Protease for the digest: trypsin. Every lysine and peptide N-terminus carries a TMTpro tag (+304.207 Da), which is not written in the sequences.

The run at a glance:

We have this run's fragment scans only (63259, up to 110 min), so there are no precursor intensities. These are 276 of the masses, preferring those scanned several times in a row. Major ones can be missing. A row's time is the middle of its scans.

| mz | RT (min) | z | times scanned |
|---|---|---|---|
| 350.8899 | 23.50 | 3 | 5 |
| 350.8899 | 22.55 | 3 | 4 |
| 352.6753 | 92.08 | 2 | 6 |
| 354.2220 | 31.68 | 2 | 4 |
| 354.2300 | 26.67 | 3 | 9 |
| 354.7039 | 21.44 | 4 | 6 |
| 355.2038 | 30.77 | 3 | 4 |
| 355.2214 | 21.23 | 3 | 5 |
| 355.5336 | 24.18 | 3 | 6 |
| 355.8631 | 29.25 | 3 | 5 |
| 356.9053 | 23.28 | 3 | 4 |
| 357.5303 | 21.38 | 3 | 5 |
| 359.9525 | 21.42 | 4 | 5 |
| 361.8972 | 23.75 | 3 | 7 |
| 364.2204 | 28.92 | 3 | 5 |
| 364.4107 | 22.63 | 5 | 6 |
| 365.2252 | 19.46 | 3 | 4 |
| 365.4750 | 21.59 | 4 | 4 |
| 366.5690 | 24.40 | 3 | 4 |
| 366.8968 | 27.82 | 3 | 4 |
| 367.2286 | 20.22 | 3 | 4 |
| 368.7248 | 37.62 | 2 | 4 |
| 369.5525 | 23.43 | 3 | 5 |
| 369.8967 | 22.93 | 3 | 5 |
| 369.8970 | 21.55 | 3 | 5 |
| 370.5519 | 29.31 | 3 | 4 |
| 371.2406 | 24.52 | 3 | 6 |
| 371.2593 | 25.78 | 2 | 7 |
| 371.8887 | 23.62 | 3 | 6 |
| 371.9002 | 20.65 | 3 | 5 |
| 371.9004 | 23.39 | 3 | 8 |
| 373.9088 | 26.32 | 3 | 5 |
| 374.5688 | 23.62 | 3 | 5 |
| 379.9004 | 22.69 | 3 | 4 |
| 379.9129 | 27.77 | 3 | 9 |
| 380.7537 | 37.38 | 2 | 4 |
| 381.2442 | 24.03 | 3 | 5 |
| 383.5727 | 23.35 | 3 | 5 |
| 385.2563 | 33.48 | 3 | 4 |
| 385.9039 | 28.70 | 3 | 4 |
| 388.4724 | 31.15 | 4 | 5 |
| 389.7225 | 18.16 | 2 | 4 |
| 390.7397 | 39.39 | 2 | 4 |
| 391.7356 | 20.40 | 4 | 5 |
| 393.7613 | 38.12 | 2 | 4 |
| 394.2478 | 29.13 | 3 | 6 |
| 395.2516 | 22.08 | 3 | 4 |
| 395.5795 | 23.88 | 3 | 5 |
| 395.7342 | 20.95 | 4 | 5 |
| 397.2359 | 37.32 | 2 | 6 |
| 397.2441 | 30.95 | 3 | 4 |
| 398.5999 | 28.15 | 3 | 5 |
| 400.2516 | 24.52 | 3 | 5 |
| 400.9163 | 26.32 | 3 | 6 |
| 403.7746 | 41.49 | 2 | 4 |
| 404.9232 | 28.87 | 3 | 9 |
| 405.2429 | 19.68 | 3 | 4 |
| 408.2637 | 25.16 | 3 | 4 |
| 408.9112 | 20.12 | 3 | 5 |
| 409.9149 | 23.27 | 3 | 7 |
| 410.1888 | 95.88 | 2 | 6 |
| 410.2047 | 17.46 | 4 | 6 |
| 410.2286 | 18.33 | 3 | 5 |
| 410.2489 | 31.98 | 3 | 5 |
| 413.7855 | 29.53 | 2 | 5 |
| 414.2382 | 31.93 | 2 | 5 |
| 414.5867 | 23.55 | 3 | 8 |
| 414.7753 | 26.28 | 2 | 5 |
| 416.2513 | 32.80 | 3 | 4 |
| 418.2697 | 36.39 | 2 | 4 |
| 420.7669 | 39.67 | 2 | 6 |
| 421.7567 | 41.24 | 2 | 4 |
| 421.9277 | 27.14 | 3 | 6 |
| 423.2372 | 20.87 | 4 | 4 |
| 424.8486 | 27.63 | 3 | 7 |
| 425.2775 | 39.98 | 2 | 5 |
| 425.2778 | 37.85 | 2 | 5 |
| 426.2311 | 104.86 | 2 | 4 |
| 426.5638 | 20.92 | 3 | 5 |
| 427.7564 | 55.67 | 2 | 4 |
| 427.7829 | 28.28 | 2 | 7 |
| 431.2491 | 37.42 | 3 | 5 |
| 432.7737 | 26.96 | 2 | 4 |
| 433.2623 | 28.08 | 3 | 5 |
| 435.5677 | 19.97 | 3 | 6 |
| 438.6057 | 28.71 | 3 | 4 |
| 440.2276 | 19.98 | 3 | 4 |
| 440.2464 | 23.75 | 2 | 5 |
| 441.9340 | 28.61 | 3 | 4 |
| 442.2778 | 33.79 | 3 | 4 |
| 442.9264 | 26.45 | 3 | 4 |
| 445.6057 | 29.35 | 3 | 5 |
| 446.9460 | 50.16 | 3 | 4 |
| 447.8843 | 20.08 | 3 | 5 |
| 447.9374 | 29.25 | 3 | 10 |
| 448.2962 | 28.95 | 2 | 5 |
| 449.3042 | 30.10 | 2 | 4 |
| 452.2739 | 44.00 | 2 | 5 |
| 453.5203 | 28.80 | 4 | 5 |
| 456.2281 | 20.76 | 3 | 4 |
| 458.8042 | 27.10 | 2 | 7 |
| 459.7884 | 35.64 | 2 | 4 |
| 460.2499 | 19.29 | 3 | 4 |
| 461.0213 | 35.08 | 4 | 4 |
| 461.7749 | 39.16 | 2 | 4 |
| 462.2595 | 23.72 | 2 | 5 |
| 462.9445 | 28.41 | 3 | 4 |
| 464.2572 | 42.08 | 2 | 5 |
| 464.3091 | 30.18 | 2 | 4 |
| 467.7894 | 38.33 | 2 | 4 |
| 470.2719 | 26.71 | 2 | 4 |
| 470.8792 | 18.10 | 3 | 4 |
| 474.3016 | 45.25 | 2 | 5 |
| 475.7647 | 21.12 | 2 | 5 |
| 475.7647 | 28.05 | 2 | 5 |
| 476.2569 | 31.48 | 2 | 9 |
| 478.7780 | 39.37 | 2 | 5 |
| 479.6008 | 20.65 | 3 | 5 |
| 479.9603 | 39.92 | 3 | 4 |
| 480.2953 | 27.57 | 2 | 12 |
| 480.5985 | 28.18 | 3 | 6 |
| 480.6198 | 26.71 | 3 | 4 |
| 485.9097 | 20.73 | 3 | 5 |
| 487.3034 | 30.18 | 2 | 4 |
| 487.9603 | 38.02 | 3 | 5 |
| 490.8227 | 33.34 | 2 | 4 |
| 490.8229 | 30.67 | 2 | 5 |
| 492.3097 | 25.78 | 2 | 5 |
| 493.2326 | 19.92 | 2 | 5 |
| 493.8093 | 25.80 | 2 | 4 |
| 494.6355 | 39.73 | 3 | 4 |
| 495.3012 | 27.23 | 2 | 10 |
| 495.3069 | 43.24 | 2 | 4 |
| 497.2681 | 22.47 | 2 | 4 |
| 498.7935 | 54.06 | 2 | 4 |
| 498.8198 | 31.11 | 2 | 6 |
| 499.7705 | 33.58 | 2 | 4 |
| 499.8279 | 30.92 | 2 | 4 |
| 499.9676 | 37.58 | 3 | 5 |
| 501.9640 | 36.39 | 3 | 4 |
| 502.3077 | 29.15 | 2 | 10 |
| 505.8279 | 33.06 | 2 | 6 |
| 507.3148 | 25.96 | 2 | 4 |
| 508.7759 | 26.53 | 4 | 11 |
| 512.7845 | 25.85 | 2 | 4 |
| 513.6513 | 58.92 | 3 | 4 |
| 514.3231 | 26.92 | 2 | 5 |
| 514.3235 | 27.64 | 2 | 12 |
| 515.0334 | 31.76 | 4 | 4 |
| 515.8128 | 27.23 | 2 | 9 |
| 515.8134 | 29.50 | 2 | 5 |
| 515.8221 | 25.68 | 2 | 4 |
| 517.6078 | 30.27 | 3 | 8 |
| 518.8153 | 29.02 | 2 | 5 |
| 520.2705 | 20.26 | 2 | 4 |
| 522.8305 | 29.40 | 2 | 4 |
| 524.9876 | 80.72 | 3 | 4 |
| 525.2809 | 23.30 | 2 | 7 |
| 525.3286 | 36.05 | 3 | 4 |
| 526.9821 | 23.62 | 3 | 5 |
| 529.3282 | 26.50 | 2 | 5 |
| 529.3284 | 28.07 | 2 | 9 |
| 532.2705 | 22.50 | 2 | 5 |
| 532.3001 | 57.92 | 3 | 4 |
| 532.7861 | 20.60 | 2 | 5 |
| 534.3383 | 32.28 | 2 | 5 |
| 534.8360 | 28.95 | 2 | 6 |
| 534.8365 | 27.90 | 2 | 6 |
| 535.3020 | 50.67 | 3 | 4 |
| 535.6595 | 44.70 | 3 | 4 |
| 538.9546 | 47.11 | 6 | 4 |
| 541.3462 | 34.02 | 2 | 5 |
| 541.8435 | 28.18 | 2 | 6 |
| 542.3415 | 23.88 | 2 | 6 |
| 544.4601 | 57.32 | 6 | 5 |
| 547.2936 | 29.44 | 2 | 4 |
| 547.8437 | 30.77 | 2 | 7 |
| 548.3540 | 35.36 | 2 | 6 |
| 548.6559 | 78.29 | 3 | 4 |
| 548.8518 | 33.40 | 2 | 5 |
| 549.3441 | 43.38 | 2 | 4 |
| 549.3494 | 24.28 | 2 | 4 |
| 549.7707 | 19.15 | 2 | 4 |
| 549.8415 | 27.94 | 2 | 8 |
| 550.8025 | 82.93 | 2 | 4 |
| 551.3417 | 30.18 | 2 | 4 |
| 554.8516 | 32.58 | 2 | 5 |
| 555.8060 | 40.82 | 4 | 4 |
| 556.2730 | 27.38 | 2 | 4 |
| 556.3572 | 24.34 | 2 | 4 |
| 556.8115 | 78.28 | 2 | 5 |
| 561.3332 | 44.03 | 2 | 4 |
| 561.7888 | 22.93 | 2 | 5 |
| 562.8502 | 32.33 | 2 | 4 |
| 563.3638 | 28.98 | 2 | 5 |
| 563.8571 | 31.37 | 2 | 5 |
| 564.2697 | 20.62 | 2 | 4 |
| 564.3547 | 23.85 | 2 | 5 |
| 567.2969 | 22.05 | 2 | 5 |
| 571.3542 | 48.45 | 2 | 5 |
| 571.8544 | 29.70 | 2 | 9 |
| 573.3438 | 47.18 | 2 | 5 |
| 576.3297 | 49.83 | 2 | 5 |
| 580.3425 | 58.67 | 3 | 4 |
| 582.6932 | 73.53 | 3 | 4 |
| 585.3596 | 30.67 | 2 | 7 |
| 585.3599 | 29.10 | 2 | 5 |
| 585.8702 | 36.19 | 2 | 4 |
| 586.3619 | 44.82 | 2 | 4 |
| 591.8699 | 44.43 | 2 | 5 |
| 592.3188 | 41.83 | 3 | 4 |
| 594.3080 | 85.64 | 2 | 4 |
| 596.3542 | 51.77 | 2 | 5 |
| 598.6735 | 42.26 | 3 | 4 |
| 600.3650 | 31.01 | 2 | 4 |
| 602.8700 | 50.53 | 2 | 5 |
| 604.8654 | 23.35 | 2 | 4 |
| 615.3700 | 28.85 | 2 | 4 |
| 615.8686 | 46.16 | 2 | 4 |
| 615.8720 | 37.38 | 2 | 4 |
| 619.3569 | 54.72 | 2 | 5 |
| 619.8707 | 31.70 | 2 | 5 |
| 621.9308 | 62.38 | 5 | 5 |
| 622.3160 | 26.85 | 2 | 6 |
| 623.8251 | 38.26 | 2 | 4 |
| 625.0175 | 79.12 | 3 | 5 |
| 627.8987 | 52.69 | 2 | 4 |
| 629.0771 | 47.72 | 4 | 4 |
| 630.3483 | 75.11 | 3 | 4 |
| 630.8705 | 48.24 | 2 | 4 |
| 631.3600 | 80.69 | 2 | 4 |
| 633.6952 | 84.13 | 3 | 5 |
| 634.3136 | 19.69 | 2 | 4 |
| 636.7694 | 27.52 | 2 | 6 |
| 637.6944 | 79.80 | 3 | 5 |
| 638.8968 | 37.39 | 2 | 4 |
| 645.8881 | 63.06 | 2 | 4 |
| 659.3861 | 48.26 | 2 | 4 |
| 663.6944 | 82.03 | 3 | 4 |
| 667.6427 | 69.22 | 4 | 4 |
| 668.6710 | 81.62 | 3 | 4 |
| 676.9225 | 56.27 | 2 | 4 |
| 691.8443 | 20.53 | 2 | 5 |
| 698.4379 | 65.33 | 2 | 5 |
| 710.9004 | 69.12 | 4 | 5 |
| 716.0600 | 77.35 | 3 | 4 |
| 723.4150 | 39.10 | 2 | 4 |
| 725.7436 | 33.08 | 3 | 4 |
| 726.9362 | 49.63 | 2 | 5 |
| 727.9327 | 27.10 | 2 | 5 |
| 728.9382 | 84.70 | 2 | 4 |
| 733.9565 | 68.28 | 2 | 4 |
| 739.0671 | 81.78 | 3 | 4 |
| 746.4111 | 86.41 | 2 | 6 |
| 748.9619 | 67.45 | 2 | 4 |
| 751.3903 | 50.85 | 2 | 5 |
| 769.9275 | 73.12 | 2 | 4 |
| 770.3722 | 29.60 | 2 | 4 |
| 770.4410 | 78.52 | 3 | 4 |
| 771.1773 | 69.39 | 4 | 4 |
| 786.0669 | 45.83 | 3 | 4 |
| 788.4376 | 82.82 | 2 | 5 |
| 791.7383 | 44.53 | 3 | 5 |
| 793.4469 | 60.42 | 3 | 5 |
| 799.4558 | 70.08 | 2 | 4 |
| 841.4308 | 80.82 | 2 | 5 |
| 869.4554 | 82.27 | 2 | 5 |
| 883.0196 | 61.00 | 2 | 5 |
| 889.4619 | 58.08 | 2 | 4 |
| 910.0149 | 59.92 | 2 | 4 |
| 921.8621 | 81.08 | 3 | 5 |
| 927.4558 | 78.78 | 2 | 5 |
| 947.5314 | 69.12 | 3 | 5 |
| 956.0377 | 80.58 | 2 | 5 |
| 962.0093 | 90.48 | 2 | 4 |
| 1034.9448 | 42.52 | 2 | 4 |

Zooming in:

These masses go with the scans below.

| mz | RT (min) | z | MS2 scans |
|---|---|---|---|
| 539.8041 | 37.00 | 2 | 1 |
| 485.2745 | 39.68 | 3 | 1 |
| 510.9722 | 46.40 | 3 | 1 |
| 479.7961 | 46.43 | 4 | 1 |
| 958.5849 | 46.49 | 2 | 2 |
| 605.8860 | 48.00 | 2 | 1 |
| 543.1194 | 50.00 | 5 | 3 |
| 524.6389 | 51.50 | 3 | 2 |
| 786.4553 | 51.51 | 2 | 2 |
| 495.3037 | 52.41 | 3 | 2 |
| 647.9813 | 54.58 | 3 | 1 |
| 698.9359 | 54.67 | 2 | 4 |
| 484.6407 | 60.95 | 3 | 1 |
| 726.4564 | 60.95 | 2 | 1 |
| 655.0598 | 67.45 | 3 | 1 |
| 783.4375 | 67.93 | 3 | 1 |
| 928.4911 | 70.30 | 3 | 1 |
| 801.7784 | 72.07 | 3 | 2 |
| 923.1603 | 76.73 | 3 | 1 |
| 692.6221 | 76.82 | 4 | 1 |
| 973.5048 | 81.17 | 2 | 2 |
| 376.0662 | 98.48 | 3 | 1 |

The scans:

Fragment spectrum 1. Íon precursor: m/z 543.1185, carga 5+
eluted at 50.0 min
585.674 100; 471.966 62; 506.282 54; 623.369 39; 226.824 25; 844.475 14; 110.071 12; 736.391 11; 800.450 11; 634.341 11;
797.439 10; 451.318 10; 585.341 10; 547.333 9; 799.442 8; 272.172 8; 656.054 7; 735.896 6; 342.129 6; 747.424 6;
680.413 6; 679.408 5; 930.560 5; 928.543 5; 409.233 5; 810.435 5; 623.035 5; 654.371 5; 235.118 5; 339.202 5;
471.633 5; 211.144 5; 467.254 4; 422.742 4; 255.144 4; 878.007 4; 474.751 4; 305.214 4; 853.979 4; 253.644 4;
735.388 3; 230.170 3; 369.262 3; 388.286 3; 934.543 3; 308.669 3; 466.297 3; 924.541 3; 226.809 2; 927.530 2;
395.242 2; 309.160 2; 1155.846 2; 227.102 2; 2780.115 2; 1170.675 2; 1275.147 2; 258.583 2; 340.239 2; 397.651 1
Peptide call: KEKDPEDIPLQPHPR (almost certain, 99%)
Fragment matches: 110.071: immonium H, 211.144: internal IP, 227.102: internal PE, 235.118: internal PH, 253.644: y4²⁺, 255.144: y2-NH3, 272.172: y2, 305.214: intact tag, 309.160: y5-NH3²⁺, 339.202: internal PLQ, 342.129: internal DPE, 369.262: b1²⁺, 409.233: y3, 422.742: y7²⁺, 471.966: b4³⁺, 506.282: y4, 547.333: b6³⁺, 585.674: b7³⁺, 623.369: b8³⁺, 634.341: y5, 747.424: y6, 844.475: y7, 878.007: b7²⁺, 934.543: b8²⁺

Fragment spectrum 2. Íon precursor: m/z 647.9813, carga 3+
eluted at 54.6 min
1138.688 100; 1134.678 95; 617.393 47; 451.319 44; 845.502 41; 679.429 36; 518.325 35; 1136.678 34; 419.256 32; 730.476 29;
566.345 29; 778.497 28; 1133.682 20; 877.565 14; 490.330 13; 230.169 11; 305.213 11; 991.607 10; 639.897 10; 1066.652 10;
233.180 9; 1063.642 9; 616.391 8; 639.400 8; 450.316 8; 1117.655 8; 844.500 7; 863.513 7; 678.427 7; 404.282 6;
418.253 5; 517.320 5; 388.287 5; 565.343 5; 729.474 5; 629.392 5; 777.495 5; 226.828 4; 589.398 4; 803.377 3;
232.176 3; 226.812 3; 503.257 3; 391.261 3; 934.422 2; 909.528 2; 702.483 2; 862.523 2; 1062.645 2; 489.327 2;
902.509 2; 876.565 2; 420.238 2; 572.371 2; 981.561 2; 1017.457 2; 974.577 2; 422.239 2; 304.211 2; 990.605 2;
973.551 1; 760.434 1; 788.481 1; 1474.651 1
Peptide call: VPAGMTM[Oxidation]MYHAQER (more likely than not, 80%); alternatively VPAGMTMM[Oxidation]YHAQER (less likely, 5%)
Localization is not certain.
Fragment matches (top candidate): 305.213: intact tag, 404.282: b1, 503.257: y4, 572.371: b3, 629.392: b4, 760.434: b5, 803.377: y6, 934.422: y7, 1017.457: y8-CH4SO, 1474.651: y13-CH4SO

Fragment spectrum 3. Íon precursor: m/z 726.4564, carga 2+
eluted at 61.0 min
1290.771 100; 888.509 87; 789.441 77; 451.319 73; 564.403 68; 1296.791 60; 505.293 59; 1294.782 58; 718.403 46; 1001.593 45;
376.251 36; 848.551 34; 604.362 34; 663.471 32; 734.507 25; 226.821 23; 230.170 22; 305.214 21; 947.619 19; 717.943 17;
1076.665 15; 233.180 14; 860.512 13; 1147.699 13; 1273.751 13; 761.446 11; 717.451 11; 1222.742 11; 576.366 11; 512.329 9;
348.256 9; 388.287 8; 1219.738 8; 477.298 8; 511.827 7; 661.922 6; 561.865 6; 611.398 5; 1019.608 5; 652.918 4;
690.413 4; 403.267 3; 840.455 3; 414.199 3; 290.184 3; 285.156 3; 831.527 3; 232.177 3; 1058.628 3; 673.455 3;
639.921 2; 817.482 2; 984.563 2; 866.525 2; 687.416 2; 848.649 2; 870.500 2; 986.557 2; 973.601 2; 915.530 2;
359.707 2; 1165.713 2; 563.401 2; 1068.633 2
Peptide call: AEVNAVLK (almost certain, 99%)
Fragment matches: 285.156: internal VNA, 305.214: intact tag, 348.256: a1, 376.251: b1, 414.199: internal EVNA, 451.319: y1, 477.298: a2, 505.293: b2, 564.403: y2, 576.366: a3, 604.362: b3, 663.471: y3, 690.413: a4, 717.451: p-H2O²⁺, 717.943: p-NH3²⁺, 718.403: b4, 734.507: y4, 761.446: a5, 789.441: b5, 831.527: y5-NH3, 848.551: y5, 860.512: a6, 870.500: b6-H2O, 888.509: b6, 947.619: y6, 973.601: a7, 984.563: b7-NH3, 1001.593: b7, 1076.665: y7

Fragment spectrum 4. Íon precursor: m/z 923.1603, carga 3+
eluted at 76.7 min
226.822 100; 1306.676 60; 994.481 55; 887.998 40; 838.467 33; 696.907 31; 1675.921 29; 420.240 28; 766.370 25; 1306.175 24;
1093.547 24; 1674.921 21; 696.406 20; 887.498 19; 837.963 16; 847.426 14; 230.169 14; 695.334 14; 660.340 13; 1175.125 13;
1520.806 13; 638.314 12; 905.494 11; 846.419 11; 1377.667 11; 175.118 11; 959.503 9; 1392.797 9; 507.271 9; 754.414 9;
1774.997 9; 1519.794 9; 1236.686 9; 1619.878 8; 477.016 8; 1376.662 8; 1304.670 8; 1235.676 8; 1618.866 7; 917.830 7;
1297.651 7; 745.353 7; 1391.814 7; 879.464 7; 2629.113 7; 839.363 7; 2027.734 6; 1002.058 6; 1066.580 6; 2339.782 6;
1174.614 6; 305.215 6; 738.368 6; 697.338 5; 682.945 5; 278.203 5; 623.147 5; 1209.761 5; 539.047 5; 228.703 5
Peptide call: DSMGAIDVPADKLWGAQTQR (almost certain, 99%)
Fragment matches: 175.118: y1, 305.215: intact tag, 420.240: b1, 507.271: b2, 638.314: b3, 660.340: y6, 695.334: b4, 696.406: y9²⁺, 696.907: y9²⁺ iso1, 766.370: b5, 837.963: y12²⁺, 846.419: y7, 887.498: y13²⁺, 887.998: y13²⁺ iso1, 959.503: y8, 994.481: b7, 1093.547: b8, 1174.614: y19²⁺, 1175.125: y19²⁺ iso1, 1376.662: b11, 1377.667: b11 iso1, 1391.814: y9, 1674.921: y12, 1675.921: y12 iso1

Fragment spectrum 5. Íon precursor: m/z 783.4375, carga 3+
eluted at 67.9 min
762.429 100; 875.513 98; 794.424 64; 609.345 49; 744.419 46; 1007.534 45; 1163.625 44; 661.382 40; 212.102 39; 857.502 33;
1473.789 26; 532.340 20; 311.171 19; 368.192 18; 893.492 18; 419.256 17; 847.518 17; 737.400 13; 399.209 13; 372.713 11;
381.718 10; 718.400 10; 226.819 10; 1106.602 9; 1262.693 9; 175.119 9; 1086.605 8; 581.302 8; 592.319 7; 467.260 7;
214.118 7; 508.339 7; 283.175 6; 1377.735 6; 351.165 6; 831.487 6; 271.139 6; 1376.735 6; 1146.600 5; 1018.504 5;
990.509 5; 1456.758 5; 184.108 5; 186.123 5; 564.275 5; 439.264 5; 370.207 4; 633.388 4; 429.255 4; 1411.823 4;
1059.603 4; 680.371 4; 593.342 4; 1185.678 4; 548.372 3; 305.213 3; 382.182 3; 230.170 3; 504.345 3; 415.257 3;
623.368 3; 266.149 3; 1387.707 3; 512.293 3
Peptide call: NLETIPNVGVNVGQPISHR (almost certain, 99%)
Fragment matches: 175.119: y1, 184.108: internal PN-CO, 186.123: internal NV-CO, 212.102: internal PN, 214.118: internal NV, 271.139: internal NVG, 305.213: intact tag, 311.171: internal PNV, 368.192: internal PNVG, 370.207: internal NVGV, 382.182: y3-NH3, 399.209: y3, 419.256: b1, 467.260: internal PNVGV, 504.345: a2, 512.293: y4, 532.340: b2, 581.302: internal PNVGVN, 592.319: y5-NH3, 609.345: y5, 633.388: a3, 661.382: b3, 737.400: y6, 744.419: b4-H2O, 762.429: b4, 794.424: y7, 847.518: a5, 857.502: b5-H2O, 875.513: b5, 893.492: y8, 990.509: y9-NH3, 1007.534: y9, 1086.605: b7, 1106.602: y10, 1146.600: y11-NH3, 1163.625: y11, 1185.678: b8, 1262.693: y12, 1376.735: y13, 1377.735: y13 iso1, 1456.758: y14-NH3, 1473.789: y14

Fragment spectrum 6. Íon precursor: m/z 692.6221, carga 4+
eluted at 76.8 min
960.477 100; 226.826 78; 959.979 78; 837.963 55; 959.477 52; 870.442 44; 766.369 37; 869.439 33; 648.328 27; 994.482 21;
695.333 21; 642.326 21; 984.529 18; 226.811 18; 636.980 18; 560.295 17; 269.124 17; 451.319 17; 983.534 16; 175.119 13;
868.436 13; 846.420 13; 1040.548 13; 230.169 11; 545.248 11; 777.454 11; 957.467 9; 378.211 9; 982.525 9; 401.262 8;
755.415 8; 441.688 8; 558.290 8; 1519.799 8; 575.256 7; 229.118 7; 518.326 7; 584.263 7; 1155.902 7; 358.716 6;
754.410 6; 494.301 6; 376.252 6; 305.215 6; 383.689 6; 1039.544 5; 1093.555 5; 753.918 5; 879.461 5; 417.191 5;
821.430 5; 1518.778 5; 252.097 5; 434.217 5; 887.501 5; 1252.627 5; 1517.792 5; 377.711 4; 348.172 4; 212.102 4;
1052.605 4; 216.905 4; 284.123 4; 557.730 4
The same neutral mass as scan 4, in a different charge state and at about the same time. Shared peaks include that scan's b4, b5, b7, b8, y1, y7, y12²⁺ and y13²⁺.
Peptide call: DSMGAIDVPADKLWGAQTQR (highly likely, 90%)
Fragment matches: 175.119: y1, 284.123: internal PAD, 305.215: intact tag, 642.326: y6-H2O, 695.333: b4, 753.918: y10²⁺, 754.410: y18³⁺, 766.369: b5, 837.963: y12²⁺, 846.420: y7, 879.461: b6, 887.501: y13²⁺, 994.482: b7, 1093.555: b8

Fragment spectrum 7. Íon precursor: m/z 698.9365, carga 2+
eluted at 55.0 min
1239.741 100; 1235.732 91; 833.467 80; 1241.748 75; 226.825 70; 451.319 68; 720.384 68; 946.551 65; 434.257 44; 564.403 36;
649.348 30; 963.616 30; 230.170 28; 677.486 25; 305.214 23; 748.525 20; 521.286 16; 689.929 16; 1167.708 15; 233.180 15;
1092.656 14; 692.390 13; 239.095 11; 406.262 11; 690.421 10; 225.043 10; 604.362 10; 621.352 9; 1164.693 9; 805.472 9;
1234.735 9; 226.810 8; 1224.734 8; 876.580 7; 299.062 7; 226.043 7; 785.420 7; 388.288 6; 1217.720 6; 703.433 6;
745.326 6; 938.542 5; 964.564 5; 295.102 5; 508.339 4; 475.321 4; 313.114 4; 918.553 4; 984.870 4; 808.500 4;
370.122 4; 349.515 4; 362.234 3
Peptide call: ESQALLK (almost certain, 99%)
Fragment matches: 305.214: intact tag, 406.262: a1, 434.257: b1, 451.319: y1, 521.286: b2, 564.403: y2, 621.352: a3, 649.348: b3, 677.486: y3, 689.929: p-H2O²⁺, 690.421: p-NH3²⁺, 692.390: a4, 720.384: b4, 748.525: y4, 805.472: a5, 833.467: b5, 876.580: y5, 918.553: a6, 946.551: b6, 963.616: y6

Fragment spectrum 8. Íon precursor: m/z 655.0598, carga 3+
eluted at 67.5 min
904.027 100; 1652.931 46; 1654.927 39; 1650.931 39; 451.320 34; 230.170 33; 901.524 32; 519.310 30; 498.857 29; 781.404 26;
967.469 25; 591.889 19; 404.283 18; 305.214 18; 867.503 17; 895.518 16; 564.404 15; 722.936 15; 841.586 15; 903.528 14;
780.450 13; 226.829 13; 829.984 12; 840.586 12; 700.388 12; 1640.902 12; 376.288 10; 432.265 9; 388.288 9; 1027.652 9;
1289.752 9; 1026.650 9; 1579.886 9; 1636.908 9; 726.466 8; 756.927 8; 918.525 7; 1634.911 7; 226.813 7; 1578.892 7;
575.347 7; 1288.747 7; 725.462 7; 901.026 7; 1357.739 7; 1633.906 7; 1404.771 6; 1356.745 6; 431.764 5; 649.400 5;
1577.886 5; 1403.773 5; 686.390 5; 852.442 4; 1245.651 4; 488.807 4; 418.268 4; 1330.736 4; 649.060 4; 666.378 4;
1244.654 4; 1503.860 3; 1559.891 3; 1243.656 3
Peptide call: VDFDADKLK (almost certain, 99%)
Fragment matches: 305.214: intact tag, 376.288: a1, 404.283: b1, 451.320: y1, 498.857: y3²⁺, 519.310: b2, 564.404: y2, 591.889: y5²⁺, 649.060: p-H2O³⁺, 649.400: y6²⁺, 666.378: b3, 700.388: b7²⁺, 722.936: y7²⁺, 756.927: b8²⁺, 780.450: y8²⁺, 781.404: b4, 852.442: b5, 967.469: b6, 1559.891: y8

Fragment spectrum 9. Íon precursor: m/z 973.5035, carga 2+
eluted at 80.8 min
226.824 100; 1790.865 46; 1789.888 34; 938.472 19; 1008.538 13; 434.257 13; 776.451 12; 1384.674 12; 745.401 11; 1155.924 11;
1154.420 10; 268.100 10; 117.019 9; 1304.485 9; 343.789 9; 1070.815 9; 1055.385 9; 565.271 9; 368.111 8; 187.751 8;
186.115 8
Peptide call: EQTLMTPYLQFDR (highly likely, 90%)
Fragment matches: 434.257: b1, 565.271: y4, 776.451: b4, 938.472: y7, 1008.538: b6, 1384.674: y11

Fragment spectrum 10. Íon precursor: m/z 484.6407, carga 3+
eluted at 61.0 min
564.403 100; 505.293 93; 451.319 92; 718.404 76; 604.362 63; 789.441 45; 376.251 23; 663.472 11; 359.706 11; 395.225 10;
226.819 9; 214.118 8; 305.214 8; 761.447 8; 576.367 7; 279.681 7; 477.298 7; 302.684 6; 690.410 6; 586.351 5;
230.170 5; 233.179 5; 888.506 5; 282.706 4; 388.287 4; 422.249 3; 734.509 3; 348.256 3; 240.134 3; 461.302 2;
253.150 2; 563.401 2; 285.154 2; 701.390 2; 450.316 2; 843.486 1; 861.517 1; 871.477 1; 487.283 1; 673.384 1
The same neutral mass as scan 3, at another charge and at about the same time. Recurring here: that scan's b3, b4, b5, b6, y1, y2, y3 and y4.
Peptide call: AEVNAVLK (almost certain, 99%)
Fragment matches: 214.118: internal VN, 282.706: y2²⁺, 285.154: internal VNA, 305.214: intact tag, 348.256: a1, 376.251: b1, 451.319: y1, 477.298: a2, 487.283: b2-H2O, 505.293: b2, 564.403: y2, 576.367: a3, 586.351: b3-H2O, 604.362: b3, 663.472: y3, 690.410: a4, 718.404: b4, 734.509: y4, 761.447: a5, 789.441: b5, 871.477: b6-NH3, 888.506: b6

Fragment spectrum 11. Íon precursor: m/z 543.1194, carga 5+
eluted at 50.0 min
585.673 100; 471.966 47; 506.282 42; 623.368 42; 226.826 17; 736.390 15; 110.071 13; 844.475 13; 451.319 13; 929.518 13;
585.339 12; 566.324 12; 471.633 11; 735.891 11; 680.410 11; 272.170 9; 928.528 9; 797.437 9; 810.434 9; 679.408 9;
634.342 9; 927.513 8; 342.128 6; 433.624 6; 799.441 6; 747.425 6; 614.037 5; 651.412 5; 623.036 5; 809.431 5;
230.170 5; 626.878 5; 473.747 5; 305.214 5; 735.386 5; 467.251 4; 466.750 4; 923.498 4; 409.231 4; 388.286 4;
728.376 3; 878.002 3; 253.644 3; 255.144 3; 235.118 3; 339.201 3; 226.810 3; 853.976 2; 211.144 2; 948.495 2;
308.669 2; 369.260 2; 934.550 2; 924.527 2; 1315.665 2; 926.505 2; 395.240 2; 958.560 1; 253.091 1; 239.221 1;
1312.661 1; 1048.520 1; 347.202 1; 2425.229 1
Same precursor as scan 1 and at about the same time. Recurring here: that scan's b8³⁺, y2, y3, y4, y4²⁺, y5, y6 and y7.
Peptide call: KEKDPEDIPLQPHPR (almost certain, 99%)
Fragment matches: 110.071: immonium H, 211.144: internal IP, 235.118: internal PH, 253.644: y4²⁺, 255.144: y2-NH3, 272.170: y2, 305.214: intact tag, 339.201: internal PLQ, 342.128: internal DPE, 369.260: b1²⁺, 409.231: y3, 433.624: b3³⁺, 471.966: b4³⁺, 506.282: y4, 585.673: b7³⁺, 623.368: b8³⁺, 634.342: y5, 747.425: y6, 844.475: y7, 878.002: b7²⁺, 923.498: y13²⁺, 934.550: b8²⁺

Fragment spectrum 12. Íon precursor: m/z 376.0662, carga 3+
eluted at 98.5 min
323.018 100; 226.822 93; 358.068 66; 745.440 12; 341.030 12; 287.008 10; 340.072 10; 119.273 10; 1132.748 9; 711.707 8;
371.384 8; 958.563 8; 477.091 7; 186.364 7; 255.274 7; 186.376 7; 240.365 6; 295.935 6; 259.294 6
Peptide call: unknown

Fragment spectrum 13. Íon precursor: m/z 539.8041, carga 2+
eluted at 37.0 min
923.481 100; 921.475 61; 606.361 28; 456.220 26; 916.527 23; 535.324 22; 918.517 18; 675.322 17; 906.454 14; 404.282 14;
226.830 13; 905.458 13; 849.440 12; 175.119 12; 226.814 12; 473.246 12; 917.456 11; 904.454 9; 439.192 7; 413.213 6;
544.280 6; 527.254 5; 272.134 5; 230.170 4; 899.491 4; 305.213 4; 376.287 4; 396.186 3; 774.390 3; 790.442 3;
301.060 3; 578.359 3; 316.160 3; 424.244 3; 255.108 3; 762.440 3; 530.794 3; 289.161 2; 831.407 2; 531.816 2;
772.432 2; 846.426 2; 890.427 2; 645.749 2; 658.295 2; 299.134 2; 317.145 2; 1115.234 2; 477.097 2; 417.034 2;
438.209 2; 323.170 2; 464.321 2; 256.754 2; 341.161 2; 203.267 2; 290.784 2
Peptide call: VMAPSNR (almost certain, 99%)
Fragment matches: 175.119: y1, 272.134: y2-NH3, 289.161: y2, 299.134: internal PSN, 305.213: intact tag, 376.287: a1, 404.282: b1, 456.220: y4-NH3, 473.246: y4, 527.254: y5-NH3, 530.794: p-H2O²⁺, 535.324: b2, 544.280: y5, 578.359: a3, 606.361: b3, 658.295: y6-NH3, 675.322: y6, 772.432: b5-H2O, 790.442: b5

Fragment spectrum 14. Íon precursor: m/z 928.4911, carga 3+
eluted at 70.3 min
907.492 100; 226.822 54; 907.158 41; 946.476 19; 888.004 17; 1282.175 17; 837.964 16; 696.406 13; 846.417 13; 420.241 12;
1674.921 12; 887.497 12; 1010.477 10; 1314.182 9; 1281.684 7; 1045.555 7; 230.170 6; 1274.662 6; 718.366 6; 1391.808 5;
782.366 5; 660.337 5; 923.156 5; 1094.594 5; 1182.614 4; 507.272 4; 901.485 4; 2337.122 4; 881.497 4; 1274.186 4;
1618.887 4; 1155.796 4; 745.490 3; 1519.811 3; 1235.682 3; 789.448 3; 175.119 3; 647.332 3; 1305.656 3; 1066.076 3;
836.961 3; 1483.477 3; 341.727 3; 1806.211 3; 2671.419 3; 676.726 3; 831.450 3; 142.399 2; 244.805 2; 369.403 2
Against scan 6, the neutral mass is about 15.99 Da heavier. Recurring here: scan 6's y1, y7, y12²⁺ and y13²⁺. Moved by the same mass: that scan's b5 to 782.366, b7 to 1010.477.
Peptide call: DSM[Oxidation]GAIDVPADKLWGAQTQR (almost certain, 99%)
Fragment matches: 175.119: y1, 420.241: b1, 507.272: b2, 647.332: b4-CH4SO, 660.337: y6, 696.406: y9²⁺, 718.366: b5-CH4SO, 782.366: b5, 831.450: b6-CH4SO, 837.964: y12²⁺, 846.417: y7, 887.497: y13²⁺, 888.004: y13²⁺ iso1, 907.158: p-CH4SO³⁺, 907.492: p-CH4SO³⁺ iso1, 946.476: b7-CH4SO, 1010.477: b7, 1182.614: y19²⁺, 1391.808: y9, 1674.921: y12

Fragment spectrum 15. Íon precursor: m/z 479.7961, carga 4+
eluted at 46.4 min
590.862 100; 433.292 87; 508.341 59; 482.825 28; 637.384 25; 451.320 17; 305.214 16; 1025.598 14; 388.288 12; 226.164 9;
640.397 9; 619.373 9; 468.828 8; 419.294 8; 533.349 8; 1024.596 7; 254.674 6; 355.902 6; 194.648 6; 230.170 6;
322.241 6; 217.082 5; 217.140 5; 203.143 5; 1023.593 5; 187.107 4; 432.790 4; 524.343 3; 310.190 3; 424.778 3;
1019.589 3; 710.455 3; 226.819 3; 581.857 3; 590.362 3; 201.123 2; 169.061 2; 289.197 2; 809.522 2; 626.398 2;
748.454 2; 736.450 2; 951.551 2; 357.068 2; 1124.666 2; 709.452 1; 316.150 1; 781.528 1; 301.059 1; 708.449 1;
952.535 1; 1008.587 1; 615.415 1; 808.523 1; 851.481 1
Peptide call: QKVTDVEGK (almost certain, 99%)
Fragment matches: 201.123: internal VT, 217.082: internal TD, 226.164: y1²⁺, 254.674: y2²⁺, 305.214: intact tag, 310.190: y3-H2O²⁺, 316.150: internal VTD, 424.778: b2-NH3²⁺, 433.292: b2²⁺, 451.320: y1, 482.825: b3²⁺, 508.341: y2, 524.343: b4-H2O²⁺, 533.349: b4²⁺, 581.857: b5-H2O²⁺, 590.862: b5²⁺, 619.373: y3-H2O, 637.384: y3, 640.397: b6²⁺, 736.450: y4, 748.454: internal KVTD, 851.481: y5, 952.535: y6

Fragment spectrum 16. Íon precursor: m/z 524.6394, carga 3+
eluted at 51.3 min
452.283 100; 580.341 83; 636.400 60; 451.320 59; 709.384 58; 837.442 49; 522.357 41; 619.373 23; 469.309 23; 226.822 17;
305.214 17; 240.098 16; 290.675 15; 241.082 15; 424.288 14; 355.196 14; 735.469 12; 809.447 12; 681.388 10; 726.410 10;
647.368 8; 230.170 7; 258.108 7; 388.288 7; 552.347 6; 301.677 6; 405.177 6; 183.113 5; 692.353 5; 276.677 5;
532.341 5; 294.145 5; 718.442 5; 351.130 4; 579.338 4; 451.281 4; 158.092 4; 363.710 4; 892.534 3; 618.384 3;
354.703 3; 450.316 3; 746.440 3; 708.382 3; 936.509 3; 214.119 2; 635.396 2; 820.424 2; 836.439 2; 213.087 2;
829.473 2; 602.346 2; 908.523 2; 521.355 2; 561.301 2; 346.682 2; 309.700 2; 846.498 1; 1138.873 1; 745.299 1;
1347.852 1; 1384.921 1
Peptide call: FQEQVNAK (almost certain, 99%)
Fragment matches: 214.119: internal VN, 240.098: internal QE-H2O, 258.108: internal QE, 305.214: intact tag, 424.288: a1, 451.320: y1, 452.283: b1, 522.357: y2, 552.347: a2, 580.341: b2, 619.373: y3-NH3, 636.400: y3, 681.388: a3, 692.353: b3-NH3, 709.384: b3, 718.442: y4-NH3, 735.469: y4, 809.447: a4, 820.424: b4-NH3, 837.442: b4, 846.498: y5-NH3, 936.509: b5

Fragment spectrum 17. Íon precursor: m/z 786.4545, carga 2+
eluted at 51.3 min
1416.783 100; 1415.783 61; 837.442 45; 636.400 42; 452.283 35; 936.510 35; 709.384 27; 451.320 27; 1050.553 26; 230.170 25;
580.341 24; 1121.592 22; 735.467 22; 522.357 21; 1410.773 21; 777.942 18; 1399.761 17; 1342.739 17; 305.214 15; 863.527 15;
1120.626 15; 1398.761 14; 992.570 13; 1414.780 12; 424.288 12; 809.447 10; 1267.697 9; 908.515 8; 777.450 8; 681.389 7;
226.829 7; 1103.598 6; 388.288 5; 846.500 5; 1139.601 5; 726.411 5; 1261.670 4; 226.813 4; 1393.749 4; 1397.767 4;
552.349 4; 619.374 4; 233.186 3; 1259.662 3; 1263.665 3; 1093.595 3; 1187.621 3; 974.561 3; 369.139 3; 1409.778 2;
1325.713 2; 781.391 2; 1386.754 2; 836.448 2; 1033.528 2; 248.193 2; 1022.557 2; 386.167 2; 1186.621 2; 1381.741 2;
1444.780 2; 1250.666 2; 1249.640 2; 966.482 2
The same neutral mass as scan 16, in a different charge state and at about the same time. Shared peaks include scan 16's b2, b3, b4, b5, y1, y2, y3 and y4.
Peptide call: FQEQVNAK (almost certain, 99%)
Fragment matches: 305.214: intact tag, 386.167: internal QEQ, 424.288: a1, 451.320: y1, 452.283: b1, 522.357: y2, 552.349: a2, 580.341: b2, 619.374: y3-NH3, 636.400: y3, 681.389: a3, 709.384: b3, 735.467: y4, 777.450: p-H2O²⁺, 777.942: p-NH3²⁺, 809.447: a4, 837.442: b4, 846.500: y5-NH3, 863.527: y5, 908.515: a5, 936.510: b5, 974.561: y6-H2O, 992.570: y6, 1022.557: a6, 1033.528: b6-NH3, 1050.553: b6, 1093.595: a7, 1120.626: y7, 1121.592: b7

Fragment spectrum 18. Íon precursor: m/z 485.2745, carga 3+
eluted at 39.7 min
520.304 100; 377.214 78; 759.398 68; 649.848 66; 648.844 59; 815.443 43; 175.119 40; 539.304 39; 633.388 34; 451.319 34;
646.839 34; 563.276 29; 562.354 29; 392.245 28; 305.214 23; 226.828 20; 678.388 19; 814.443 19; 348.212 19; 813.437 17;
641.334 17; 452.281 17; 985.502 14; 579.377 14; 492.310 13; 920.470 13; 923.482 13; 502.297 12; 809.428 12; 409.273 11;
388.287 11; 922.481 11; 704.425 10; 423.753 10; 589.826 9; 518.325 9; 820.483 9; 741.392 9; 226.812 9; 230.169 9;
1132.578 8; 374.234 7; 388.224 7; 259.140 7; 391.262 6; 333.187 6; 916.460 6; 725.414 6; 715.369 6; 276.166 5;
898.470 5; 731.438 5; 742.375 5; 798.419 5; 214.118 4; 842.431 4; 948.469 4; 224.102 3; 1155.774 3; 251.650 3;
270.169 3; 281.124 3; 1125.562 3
Peptide call: FSRPVADTTR (almost certain, 99%)
Fragment matches: 175.119: y1, 259.140: y2-NH3, 276.166: y2, 305.214: intact tag, 348.212: b3²⁺, 377.214: y3, 388.224: b4-NH3²⁺, 452.281: b1, 563.276: y5, 589.826: b8²⁺, 678.388: b3-NH3, 741.392: y7-H2O, 742.375: y7-NH3, 759.398: y7, 898.470: y8-NH3, 985.502: y9-NH3

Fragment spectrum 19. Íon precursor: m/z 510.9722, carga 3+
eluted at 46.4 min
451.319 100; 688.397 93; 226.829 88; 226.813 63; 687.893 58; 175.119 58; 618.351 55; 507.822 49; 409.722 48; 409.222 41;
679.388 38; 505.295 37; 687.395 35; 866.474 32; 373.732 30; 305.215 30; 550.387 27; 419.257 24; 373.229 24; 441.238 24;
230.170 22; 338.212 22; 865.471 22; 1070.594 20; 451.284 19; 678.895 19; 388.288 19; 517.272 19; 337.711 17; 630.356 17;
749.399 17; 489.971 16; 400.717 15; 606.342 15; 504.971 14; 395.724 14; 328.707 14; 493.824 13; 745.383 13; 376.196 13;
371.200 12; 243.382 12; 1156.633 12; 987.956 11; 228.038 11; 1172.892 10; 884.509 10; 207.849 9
Peptide call: RVNGGLLVQDR (almost certain, 98%)
Fragment matches: 175.119: y1, 305.215: intact tag, 328.707: b3-H2O²⁺, 451.284: b6²⁺, 504.971: p-H2O³⁺, 505.295: p-NH3³⁺, 507.822: b7²⁺, 517.272: y4, 630.356: y5, 678.895: b10²⁺, 1070.594: y10

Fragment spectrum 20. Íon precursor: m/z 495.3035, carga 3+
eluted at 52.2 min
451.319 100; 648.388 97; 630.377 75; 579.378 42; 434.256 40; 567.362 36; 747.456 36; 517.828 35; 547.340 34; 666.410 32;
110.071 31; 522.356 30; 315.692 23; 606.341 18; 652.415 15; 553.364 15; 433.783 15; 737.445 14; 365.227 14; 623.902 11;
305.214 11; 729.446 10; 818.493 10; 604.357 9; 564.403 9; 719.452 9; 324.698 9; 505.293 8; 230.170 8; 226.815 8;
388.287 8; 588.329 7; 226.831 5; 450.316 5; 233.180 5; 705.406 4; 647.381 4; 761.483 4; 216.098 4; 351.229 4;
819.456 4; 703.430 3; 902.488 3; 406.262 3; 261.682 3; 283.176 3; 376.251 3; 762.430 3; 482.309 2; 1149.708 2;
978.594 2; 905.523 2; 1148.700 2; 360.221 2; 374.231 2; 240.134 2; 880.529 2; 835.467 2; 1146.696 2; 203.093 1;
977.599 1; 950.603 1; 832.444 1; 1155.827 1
Peptide call: EITVASGAK (almost certain, 99%)
Fragment matches: 216.098: internal ASG, 261.682: y2²⁺, 305.214: intact tag, 360.221: y5-H2O²⁺, 406.262: a1, 434.256: b1, 451.319: y1, 522.356: y2, 547.340: b2, 579.378: y3, 630.377: b3-H2O, 648.388: b3, 666.410: y4, 729.446: b4-H2O, 737.445: y5, 747.456: b4, 818.493: b5, 905.523: b6

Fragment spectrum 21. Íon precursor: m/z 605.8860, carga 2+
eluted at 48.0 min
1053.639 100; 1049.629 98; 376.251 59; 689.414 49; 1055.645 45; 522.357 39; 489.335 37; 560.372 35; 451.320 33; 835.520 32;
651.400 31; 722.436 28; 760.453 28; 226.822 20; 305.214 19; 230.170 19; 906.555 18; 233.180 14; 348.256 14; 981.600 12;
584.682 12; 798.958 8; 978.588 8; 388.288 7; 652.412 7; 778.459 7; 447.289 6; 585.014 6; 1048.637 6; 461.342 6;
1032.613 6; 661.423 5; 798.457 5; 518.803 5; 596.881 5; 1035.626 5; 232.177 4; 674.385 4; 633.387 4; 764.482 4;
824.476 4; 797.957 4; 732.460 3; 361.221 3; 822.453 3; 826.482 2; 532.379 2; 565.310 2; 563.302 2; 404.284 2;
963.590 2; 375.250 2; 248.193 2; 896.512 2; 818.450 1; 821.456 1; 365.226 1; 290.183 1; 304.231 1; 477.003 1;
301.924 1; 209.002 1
Peptide call: none found

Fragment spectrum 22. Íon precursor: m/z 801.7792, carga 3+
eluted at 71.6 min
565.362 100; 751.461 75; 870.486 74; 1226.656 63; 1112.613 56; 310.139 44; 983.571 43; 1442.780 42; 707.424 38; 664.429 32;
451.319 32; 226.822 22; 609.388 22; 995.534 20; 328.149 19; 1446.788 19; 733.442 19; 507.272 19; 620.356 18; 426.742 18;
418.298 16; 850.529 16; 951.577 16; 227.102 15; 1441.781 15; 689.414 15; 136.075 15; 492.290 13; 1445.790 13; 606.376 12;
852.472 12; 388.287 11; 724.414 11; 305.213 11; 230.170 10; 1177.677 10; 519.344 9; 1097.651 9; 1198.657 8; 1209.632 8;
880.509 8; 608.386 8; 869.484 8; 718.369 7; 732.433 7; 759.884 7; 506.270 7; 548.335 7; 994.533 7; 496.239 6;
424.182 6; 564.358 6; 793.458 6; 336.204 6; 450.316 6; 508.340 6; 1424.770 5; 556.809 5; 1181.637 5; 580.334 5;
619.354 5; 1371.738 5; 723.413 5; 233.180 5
Peptide call: LTSTYLENPETVSVNK (almost certain, 99%)
Fragment matches: 136.075: immonium Y, 227.102: internal PE, 305.213: intact tag, 310.139: internal PET-H2O, 328.149: internal PET, 418.298: b1, 451.319: y1, 519.344: b2, 548.335: y2-NH3, 565.362: y2, 580.334: y8-H2O²⁺, 606.376: b3, 664.429: y3, 689.414: b4-H2O, 707.424: b4, 751.461: y4, 850.529: y5, 852.472: b5-H2O, 870.486: b5, 951.577: y6, 983.571: b6, 1112.613: b7, 1177.677: y8, 1198.657: a8, 1209.632: b8-NH3, 1226.656: b8

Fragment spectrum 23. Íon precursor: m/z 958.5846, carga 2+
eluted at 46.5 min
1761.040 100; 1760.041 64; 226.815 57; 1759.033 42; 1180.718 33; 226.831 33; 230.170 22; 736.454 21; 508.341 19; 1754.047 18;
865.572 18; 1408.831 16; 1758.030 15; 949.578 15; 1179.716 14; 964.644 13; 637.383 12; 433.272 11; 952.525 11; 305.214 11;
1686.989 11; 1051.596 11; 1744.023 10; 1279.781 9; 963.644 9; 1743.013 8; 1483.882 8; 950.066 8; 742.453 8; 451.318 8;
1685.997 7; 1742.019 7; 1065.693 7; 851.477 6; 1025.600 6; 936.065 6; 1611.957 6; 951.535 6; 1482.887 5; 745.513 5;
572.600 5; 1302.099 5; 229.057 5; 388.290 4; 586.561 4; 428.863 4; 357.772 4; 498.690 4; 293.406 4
The same neutral mass as scan 15, in a different charge state and at about the same time. Recurring here: that scan's y1, y2, y3, y4, y5 and y6.
Peptide call: QKVTDVEGK (almost certain, 99%)
Fragment matches: 305.214: intact tag, 433.272: b1, 451.318: y1, 508.341: y2, 637.383: y3, 736.454: y4, 742.453: y8²⁺, 851.477: y5, 865.572: b2, 949.578: p-H2O²⁺, 950.066: p-NH3²⁺, 952.525: y6, 964.644: b3, 1051.596: y7, 1065.693: b4, 1180.718: b5, 1279.781: b6, 1408.831: b7, 1483.882: y8

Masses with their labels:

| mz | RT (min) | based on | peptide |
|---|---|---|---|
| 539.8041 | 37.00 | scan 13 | VMAPSNR |
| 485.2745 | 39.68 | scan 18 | FSRPVADTTR |
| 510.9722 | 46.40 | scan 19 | RVNGGLLVQDR |
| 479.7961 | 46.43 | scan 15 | QKVTDVEGK |
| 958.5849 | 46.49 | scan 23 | QKVTDVEGK |
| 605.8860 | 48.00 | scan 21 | unknown |
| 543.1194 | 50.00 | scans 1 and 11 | KEKDPEDIPLQPHPR |
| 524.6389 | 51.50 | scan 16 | FQEQVNAK |
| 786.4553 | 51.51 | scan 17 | FQEQVNAK |
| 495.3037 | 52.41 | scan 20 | EITVASGAK |
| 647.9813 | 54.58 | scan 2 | VPAGMTM[Oxidation]MYHAQER (site uncertain) |
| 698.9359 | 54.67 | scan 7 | ESQALLK |
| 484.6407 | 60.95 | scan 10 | AEVNAVLK |
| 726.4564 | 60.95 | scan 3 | AEVNAVLK |
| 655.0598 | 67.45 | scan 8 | VDFDADKLK |
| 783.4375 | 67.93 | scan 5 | NLETIPNVGVNVGQPISHR |
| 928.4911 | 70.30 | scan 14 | DSM[Oxidation]GAIDVPADKLWGAQTQR |
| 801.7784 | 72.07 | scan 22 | LTSTYLENPETVSVNK |
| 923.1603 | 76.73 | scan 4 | DSMGAIDVPADKLWGAQTQR |
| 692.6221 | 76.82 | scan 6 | DSMGAIDVPADKLWGAQTQR |
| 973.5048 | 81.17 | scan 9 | EQTLMTPYLQFDR |
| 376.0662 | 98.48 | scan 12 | unknown |